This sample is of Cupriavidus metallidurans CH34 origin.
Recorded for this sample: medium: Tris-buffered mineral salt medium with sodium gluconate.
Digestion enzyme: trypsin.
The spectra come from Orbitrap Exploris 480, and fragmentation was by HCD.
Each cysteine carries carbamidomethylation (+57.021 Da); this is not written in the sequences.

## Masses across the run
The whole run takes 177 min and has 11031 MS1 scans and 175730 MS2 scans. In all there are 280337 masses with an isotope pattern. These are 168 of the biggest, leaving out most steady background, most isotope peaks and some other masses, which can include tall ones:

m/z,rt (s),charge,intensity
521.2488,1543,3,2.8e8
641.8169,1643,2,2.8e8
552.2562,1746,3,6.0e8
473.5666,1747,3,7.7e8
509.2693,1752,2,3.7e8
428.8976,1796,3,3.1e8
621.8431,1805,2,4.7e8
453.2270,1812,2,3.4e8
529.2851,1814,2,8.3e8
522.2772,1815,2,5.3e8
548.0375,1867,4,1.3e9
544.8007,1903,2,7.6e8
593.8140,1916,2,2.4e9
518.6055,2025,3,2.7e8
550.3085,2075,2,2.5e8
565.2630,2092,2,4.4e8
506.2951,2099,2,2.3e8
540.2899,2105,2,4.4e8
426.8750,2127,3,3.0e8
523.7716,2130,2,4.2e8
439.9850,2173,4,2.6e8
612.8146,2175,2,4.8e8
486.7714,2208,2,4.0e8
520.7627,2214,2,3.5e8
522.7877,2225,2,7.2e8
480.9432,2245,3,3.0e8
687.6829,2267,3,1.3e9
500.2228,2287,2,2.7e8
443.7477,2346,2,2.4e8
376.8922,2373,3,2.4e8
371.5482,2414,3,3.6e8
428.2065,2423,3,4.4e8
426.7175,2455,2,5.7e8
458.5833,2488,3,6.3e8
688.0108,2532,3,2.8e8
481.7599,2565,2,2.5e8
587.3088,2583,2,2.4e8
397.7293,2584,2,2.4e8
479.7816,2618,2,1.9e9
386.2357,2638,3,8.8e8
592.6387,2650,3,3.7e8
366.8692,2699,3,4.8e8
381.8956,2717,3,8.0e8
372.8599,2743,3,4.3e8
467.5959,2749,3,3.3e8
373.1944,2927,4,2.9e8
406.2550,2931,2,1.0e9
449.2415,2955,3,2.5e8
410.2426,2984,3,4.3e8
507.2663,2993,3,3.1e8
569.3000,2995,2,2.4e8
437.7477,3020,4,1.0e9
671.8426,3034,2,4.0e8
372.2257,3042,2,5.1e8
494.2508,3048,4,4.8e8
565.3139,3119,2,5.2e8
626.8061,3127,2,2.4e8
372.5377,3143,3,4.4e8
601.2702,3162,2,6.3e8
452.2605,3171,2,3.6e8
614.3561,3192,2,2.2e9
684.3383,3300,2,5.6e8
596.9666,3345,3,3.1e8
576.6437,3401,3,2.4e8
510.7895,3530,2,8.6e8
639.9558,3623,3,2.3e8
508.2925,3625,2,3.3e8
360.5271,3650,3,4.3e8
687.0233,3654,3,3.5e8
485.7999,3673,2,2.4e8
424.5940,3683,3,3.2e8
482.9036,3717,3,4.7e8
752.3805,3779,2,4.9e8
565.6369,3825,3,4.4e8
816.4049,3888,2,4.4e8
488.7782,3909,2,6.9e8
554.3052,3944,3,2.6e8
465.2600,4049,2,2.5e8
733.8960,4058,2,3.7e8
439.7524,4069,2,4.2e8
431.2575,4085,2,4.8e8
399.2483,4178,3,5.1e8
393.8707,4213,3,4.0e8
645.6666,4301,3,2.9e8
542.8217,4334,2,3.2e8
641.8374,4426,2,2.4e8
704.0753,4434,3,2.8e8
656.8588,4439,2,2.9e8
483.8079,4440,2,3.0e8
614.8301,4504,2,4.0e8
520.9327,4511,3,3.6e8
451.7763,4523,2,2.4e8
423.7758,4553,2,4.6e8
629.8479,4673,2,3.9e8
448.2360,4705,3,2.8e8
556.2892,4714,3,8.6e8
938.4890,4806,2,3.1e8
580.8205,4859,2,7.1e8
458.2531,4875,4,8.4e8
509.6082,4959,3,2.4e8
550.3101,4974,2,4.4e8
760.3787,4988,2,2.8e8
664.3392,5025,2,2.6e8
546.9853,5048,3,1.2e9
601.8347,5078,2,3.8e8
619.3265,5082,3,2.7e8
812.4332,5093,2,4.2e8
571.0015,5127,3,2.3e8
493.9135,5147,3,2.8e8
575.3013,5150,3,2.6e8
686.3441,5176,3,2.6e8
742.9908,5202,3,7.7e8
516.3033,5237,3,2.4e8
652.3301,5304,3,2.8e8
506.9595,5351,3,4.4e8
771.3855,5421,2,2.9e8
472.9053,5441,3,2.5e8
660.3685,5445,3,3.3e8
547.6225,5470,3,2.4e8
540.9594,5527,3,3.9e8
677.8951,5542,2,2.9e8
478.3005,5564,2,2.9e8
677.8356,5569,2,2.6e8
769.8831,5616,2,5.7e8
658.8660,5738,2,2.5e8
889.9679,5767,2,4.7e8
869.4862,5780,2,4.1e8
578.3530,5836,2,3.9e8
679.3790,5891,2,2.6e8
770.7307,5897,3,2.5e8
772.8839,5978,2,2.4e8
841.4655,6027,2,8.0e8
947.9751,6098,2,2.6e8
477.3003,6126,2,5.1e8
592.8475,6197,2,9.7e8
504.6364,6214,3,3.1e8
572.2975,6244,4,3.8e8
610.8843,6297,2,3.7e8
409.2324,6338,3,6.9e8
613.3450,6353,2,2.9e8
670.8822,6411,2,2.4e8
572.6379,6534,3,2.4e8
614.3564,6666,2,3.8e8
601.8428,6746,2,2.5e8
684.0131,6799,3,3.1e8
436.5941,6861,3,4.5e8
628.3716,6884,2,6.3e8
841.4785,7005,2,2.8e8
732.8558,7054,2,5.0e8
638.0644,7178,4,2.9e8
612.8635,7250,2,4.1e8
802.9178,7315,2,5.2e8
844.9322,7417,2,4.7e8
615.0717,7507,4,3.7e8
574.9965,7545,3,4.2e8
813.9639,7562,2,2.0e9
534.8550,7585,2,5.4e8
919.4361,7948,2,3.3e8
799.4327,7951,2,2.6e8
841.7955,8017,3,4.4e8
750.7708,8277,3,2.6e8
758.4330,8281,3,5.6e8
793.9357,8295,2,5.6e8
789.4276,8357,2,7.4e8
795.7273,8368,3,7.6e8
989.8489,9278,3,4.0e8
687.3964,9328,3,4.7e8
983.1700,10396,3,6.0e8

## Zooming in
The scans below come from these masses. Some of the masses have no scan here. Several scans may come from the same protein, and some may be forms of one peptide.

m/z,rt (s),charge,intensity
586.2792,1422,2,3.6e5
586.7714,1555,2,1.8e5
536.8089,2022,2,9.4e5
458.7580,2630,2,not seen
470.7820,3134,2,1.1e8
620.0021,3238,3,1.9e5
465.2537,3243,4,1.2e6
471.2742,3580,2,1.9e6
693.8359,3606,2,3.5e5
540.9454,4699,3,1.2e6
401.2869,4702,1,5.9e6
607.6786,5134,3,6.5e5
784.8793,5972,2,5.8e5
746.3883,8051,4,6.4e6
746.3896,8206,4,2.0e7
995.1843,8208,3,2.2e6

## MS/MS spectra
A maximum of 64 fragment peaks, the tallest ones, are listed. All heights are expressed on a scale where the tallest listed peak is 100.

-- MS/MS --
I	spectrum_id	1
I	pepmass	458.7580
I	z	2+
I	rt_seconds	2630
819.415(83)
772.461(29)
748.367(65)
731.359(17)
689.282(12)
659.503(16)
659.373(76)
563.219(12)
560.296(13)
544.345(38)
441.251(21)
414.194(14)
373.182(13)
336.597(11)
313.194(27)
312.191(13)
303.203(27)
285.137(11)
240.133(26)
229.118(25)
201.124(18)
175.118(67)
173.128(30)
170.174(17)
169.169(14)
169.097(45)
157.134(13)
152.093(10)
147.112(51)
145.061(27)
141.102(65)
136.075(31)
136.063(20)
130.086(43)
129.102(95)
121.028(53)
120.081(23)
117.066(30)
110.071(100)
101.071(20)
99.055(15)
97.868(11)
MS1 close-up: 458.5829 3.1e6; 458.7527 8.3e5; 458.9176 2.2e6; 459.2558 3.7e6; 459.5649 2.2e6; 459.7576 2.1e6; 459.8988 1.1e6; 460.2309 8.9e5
Peptide call: GSLDLQGVK
Confidence: secure
Fragment ions:
129.10  y1-H2O
659.37  y6
147.11  y1
130.09  y1-NH3
544.35  y5
117.07  a2
772.46  y7
145.06  b2
303.20  y3
240.13  b3-H2O
101.07  imm. Q

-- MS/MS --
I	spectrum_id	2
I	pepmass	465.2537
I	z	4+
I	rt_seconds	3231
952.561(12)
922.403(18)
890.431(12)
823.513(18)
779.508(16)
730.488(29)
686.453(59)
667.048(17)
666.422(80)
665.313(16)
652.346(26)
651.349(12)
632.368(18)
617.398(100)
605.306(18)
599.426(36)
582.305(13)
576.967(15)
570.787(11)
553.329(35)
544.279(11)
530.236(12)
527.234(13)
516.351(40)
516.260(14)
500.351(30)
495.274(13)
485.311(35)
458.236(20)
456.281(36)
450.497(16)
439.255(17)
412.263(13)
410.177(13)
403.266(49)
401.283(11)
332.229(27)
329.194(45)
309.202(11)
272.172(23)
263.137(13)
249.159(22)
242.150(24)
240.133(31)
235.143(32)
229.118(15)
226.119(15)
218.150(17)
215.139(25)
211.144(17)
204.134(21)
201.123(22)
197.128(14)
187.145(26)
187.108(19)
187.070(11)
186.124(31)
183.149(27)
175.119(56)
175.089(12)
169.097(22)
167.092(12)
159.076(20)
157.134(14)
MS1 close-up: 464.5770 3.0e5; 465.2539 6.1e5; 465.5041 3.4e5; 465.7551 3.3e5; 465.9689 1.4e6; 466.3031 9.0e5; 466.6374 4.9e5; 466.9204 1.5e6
Peptide call: IGGEGHNLQEHSVVLIR
Confidence: secure
Fragment ions:
686.45  y6
175.12  y1
599.43  y5
500.35  y4
823.51  y7
665.31  b7
582.31  y16+++
412.26  y7++
952.56  y8
401.28  y3

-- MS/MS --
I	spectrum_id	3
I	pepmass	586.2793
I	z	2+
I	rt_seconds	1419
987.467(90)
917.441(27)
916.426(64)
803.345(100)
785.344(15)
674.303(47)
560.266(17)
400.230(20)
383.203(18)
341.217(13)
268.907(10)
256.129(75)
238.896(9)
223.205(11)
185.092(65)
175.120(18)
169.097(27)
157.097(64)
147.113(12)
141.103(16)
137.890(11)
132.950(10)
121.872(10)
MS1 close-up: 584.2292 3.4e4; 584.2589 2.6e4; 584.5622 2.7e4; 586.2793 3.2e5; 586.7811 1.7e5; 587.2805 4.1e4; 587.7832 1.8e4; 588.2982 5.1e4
Peptide call: SPALENCPQR
Confidence: secure
Fragment ions:
803.35  y6
987.47  y8
256.13  b3
185.09  b2
916.43  y7
157.10  a2
674.30  y5
169.10  internal PA
400.23  y3
175.12  y1
383.20  y3-NH3
560.27  y4
141.10  internal PA-CO

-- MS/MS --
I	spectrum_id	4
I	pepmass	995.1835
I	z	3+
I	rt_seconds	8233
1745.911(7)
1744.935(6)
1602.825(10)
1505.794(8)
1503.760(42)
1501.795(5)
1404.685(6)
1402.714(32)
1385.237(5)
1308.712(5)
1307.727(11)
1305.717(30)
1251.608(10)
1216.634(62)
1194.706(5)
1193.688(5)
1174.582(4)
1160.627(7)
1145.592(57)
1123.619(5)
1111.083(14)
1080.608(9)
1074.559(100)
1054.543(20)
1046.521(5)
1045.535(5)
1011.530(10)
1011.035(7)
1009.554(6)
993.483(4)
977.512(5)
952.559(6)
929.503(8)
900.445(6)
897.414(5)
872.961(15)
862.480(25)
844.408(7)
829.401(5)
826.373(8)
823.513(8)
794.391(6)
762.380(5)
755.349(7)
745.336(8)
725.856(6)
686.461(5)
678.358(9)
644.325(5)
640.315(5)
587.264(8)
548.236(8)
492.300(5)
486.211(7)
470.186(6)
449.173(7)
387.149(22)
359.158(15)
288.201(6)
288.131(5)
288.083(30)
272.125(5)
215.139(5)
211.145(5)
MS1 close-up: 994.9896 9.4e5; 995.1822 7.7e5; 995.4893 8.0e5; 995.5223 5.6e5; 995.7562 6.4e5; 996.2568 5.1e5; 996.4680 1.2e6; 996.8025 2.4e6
Peptide call: LTN(deam)GFEVISYIGGEGHNLQEHSVVLIR selected as M+1
Confidence: probable
Fragment ions:
1216.63  y22-NH3++
1054.54  y19++
872.96  y16++
1111.08  y20++
1307.73  y11
1011.53  y18++ isotope
1080.61  y9
823.51  y7
929.50  y17++
745.34  b7-NH3
1160.63  y21++
1011.04  y18++
1744.94  y16
952.56  y8
288.20  y2
829.40  b16-H2O++
1045.54  y19-H2O++
1501.80  y13
215.14  b2
762.38  b7
1193.69  y10
686.46  y6

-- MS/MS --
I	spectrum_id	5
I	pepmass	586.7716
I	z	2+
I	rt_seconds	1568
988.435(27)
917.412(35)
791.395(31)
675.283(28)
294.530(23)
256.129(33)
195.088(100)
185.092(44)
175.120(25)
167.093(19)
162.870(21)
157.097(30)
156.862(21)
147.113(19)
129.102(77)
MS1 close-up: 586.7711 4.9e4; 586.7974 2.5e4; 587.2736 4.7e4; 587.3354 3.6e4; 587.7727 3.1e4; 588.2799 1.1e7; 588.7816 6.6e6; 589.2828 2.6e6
Relative to scan 3, this peptide measures about 0.98 Da heavier. The peaks in common include scan 3's b2, b3 and y1. Shifted by that mass: scan 3's y5 to 675.28, y7 to 917.41, y8 to 988.44.
Peptide call: SPALEN(deam)CPQR
Confidence: favoured
Alternatives: SPALENCPQ(deam)R, outside chance
The peaks do not settle the modification site.
Fragment ions for the first candidate:
185.09  b2
917.41  y7
256.13  b3
157.10  a2
675.28  y5
988.44  y8
175.12  y1

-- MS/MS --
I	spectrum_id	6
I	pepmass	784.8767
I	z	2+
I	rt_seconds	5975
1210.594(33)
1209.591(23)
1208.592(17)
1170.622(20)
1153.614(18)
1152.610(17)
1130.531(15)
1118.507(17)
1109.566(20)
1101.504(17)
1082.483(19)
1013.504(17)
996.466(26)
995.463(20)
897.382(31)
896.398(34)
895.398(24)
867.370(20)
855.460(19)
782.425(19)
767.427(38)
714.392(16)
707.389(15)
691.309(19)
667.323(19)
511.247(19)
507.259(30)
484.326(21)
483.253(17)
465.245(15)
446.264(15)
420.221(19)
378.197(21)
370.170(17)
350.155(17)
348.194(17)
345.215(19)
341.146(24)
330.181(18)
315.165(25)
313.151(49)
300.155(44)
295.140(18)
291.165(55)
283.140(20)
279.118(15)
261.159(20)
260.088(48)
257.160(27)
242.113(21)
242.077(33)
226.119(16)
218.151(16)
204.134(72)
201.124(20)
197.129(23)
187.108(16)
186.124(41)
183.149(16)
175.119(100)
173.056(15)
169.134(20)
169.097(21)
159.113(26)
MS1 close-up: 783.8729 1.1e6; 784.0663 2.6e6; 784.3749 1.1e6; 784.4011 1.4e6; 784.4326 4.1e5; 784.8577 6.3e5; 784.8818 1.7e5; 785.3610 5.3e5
Peptide call: none found

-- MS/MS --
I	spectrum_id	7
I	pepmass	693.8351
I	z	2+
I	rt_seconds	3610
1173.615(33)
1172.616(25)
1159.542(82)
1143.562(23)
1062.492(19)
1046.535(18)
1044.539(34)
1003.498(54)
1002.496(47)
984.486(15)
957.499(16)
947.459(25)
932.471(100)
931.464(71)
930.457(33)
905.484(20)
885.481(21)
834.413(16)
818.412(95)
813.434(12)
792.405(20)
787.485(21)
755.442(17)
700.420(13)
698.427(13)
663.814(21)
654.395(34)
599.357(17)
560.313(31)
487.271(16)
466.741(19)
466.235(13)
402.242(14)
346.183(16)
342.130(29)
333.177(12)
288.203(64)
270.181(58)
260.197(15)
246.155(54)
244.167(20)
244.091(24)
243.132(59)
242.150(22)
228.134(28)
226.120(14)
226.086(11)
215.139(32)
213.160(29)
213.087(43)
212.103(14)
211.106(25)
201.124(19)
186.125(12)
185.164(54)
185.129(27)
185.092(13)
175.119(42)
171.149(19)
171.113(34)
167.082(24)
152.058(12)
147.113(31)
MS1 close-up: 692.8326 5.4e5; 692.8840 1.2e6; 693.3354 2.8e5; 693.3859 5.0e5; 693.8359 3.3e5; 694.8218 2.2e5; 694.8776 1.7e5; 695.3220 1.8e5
Peptide call: VQPDEPGNFDLR
Confidence: secure
Fragment ions:
818.41  y7
1159.54  y10
288.20  y2
175.12  y1
342.13  internal PDE
228.13  b2
211.11  b2-NH3
947.46  y8
1062.49  y9

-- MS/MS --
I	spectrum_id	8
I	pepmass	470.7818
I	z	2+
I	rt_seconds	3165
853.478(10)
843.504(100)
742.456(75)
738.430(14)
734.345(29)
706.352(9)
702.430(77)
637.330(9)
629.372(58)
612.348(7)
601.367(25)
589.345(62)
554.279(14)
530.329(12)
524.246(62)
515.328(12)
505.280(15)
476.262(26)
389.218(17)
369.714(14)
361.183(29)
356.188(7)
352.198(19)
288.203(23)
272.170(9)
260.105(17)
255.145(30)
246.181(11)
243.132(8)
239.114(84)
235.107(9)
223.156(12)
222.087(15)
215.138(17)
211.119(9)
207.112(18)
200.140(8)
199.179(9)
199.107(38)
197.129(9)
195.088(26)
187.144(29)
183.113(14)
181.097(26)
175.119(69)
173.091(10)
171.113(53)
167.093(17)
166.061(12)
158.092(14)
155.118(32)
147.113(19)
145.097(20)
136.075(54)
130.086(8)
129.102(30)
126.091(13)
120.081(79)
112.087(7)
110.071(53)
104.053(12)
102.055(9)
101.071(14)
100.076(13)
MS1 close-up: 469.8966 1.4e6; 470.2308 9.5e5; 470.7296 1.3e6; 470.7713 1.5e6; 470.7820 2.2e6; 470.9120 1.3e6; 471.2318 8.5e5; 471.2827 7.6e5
Peptide call: PTINQLVR
Confidence: secure
Fragment ions:
843.50  y7
742.46  y6
175.12  y1
629.37  y5
171.11  a2
199.11  b2
181.10  b2-H2O
101.07  imm. Q
158.09  y1-NH3
515.33  y4
612.35  y5-NH3
112.09  imm. R-NH3
Apparently also in the isolation window: THILGFPR, 2+, precursor 470.77. Ions: b2 239.11, y2 272.17, b3 352.20, y4 476.26, y5 589.35, y6 702.43

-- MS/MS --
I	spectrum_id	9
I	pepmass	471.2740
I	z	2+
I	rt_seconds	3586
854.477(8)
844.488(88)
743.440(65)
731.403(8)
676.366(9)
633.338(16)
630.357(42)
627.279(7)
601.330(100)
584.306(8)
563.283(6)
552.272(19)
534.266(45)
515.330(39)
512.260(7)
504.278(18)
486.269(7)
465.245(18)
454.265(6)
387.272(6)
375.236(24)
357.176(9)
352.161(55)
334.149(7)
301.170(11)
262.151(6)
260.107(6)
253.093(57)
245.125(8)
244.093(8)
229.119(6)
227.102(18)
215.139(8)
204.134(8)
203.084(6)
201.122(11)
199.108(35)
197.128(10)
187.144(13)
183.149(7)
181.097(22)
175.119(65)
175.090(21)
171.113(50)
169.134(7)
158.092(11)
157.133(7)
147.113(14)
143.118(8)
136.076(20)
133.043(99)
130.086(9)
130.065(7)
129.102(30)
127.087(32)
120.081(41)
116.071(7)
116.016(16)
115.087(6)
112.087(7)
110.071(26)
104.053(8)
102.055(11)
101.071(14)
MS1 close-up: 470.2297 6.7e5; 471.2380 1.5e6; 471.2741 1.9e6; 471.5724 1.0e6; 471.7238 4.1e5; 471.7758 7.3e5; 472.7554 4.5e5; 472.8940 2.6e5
Against scan 8, this peptide measures about 0.98 Da heavier. The peaks in common include that scan's b2, y1 and y4. Shifted by that mass: that scan's y5 to 630.36, y6 to 743.44, y7 to 844.49.
Peptide call: PTIN(deam)QLVR
Confidence: secure
Fragment ions:
844.49  y7
175.12  y1
743.44  y6
171.11  a2
630.36  y5
515.33  y4
199.11  b2
181.10  b2-H2O
101.07  imm. Q
158.09  y1-NH3
357.18  internal IN(deam)Q
112.09  imm. R-NH3
387.27  y3

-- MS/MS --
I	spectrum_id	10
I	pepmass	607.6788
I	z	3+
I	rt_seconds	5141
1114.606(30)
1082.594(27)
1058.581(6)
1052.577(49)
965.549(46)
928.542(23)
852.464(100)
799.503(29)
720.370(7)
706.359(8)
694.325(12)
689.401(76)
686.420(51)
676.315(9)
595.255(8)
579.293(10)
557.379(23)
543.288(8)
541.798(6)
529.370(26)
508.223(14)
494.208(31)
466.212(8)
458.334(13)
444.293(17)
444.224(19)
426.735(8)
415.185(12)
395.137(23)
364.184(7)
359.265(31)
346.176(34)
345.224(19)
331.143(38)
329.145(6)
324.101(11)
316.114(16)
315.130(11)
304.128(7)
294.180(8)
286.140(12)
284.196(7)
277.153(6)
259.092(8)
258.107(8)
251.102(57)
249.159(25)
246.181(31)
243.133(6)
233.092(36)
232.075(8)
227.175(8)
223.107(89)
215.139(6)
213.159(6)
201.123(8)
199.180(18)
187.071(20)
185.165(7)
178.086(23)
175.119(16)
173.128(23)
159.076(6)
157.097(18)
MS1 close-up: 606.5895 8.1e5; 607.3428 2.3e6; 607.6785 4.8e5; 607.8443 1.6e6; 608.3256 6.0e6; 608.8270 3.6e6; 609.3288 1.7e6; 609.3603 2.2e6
Peptide call: none found
Seems to contain ions of: YSLYCAVIVK, 2+, precursor 608.33. Ions: y2 246.18, b2 251.10, y3 359.27, b3 364.18, y4 458.33, y5 529.37, y6 689.40, y7 852.46, y8 965.55, y9 1052.58

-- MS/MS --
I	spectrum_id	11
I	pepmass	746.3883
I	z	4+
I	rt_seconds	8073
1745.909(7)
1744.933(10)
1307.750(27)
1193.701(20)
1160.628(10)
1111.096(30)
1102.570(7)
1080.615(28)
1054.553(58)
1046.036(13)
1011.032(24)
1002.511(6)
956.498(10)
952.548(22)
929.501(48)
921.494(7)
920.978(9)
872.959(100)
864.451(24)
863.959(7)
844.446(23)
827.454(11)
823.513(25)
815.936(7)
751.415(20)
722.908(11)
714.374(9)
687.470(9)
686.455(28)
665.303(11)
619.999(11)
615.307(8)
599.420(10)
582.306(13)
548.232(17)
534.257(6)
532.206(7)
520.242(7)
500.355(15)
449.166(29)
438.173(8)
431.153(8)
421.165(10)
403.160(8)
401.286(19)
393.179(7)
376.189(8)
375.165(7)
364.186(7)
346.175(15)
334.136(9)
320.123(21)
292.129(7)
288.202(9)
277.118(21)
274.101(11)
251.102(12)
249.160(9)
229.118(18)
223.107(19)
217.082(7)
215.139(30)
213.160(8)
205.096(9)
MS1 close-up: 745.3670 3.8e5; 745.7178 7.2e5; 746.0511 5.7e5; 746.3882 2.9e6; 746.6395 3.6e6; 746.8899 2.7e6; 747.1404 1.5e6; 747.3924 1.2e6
Relative to scan 2, this peptide measures about 1124.54 Da heavier. Recurring here: that scan's y3, y4, y5, y6, y7, y8 and y16+++.
Peptide call: LTN(deam)GFEVISYIGGEGHNLQEHSVVLIR
Confidence: probable
Fragment ions:
872.96  y16++
1054.55  y19++
929.50  y17++
1111.10  y20++
215.14  b2
449.17  internal N(deam)GFE
686.46  y6
1080.62  y9
1307.75  y11
823.51  y7
864.45  y16-NH3++
1011.03  y18++
844.45  y15++
952.55  y8
320.12  internal N(deam)GF
277.12  internal FE
1193.70  y10
751.42  y13++
223.11  internal SY-CO
401.29  y3
229.12  internal EV
500.36  y4
346.18  internal ISY-H2O
1046.04  y19-NH3++
582.31  y16+++
251.10  internal SY
722.91  y12++
620.00  y17+++
274.10  internal TN(deam)G
1160.63  y21++
1744.93  y16
599.42  y5
288.20  y2
205.10  internal GF
920.98  y17-NH3++
376.19  internal FEV
213.16  internal VI
438.17  internal EGHN
217.08  internal TN(deam)
863.96  y16-H2O++
1102.57  y20-NH3++
364.19  internal ISY
815.94  y14++
534.26  b5
1002.51  y18-NH3++

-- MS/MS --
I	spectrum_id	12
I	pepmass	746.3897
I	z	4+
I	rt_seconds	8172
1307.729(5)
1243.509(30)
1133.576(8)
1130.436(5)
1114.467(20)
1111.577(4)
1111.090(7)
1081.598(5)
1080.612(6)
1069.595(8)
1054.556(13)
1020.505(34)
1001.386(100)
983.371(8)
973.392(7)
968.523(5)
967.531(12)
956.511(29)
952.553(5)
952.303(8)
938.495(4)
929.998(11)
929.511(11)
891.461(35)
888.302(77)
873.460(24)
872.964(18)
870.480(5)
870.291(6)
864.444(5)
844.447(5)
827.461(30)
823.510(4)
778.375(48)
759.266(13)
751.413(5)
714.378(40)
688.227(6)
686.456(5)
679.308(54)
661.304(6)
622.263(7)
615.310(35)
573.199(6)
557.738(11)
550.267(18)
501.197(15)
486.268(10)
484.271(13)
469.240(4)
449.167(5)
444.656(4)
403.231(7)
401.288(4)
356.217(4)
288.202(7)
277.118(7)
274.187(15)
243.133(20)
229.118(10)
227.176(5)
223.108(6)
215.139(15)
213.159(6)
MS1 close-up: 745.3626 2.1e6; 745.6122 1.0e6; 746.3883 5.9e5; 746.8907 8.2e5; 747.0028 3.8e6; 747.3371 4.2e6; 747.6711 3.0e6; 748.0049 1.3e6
Same precursor as scan 11, but 2 min later. The peaks in common include that scan's y9, y11, y13++, y15++, y16++, y17++, y19++ and y20++.
Peptide call: LTN(deam)GFEVISYIGGEGHNLQEHSVVLIR
Confidence: probable
Fragment ions:
714.38  y12-NH3++
873.46  y16++ isotope
872.96  y16++
215.14  b2
1054.56  y19++
929.51  y17++
288.20  y2
1111.09  y20++
1080.61  y9
751.41  y13++
1307.73  y11
844.45  y15++
952.55  y8
686.46  y6
864.44  y16-NH3++
823.51  y7
401.29  y3

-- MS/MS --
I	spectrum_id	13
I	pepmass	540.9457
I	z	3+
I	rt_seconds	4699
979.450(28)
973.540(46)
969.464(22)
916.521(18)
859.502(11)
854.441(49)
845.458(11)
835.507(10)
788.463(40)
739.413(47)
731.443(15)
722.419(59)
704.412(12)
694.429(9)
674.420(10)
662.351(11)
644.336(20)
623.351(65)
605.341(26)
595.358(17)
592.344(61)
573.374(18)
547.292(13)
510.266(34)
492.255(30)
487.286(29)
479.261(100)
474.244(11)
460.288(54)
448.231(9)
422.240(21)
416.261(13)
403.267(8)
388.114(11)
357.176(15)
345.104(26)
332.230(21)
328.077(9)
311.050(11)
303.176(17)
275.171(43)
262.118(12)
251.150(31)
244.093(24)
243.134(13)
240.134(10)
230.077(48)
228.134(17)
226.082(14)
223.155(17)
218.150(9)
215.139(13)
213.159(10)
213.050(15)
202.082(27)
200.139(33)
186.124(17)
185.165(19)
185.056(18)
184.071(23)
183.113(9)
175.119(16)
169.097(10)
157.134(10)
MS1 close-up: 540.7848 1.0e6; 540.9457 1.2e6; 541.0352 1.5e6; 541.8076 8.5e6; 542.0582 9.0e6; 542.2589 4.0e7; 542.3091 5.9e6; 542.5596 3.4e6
Peptide call: unknown

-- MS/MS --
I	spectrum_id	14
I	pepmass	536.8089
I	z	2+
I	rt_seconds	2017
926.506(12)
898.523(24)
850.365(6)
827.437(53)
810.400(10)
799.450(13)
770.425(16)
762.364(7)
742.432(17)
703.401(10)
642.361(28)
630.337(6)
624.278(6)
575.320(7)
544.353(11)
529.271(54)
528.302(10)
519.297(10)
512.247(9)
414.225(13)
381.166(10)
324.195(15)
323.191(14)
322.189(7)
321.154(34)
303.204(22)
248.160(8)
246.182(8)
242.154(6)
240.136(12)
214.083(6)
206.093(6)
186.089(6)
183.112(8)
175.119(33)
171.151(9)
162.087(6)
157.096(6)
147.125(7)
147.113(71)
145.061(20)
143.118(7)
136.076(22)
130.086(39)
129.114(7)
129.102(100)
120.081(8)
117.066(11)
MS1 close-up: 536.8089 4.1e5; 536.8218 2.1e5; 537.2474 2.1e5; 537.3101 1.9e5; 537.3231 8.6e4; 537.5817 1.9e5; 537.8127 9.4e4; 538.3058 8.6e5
Relative to scan 1, this peptide measures about 156.10 Da heavier. Recurring here: that scan's y1, y3 and y5.
Peptide call: RGSLDLQGVK
Confidence: secure
Fragment ions:
129.10  y1-H2O
147.11  y1
529.27  b5
827.44  b8
130.09  y1-NH3
642.36  b6
303.20  y3
145.06  internal GS
770.43  b7
799.45  a8
414.23  b8++
926.51  b9
117.07  internal GS-CO
544.35  y5
528.30  prec-NH3++
810.40  b8-NH3
512.25  b5-NH3
246.18  y2
129.11  a1
186.09  internal QG
157.10  internal GV

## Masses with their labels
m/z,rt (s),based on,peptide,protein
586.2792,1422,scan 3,SPALENCPQR,rpsL
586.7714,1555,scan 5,SPALEN(deam)CPQR (site uncertain),rpsL
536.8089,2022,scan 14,RGSLDLQGVK,rpsL
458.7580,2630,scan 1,GSLDLQGVK,rpsL
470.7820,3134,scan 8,PTINQLVR,rpsL
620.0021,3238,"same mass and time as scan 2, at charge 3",IGGEGHNLQEHSVVLIR,rpsL
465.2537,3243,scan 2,IGGEGHNLQEHSVVLIR,rpsL
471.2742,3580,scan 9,PTIN(deam)QLVR,rpsL
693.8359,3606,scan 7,VQPDEPGNFDLR,"Transcriptional regulator, GntR-family (Q1LQ06)"
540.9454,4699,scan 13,unlabelled,-
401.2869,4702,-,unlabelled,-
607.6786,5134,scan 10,unlabelled,-
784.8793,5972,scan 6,unlabelled,-
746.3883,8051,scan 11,LTN(deam)GFEVISYIGGEGHNLQEHSVVLIR,rpsL
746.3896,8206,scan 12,LTN(deam)GFEVISYIGGEGHNLQEHSVVLIR,rpsL
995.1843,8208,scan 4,LTN(deam)GFEVISYIGGEGHNLQEHSVVLIR selected as M+1,rpsL

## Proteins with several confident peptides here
- Scans 1, 2, 3, 4, 5, 8, 9, 11, 12 and 14: 6 peptides of Small ribosomal subunit protein uS12 (rpsL, Q1LI27). These scans cover residues 2-9, 21-30, 57-83 and 99-108 of its 125 residues.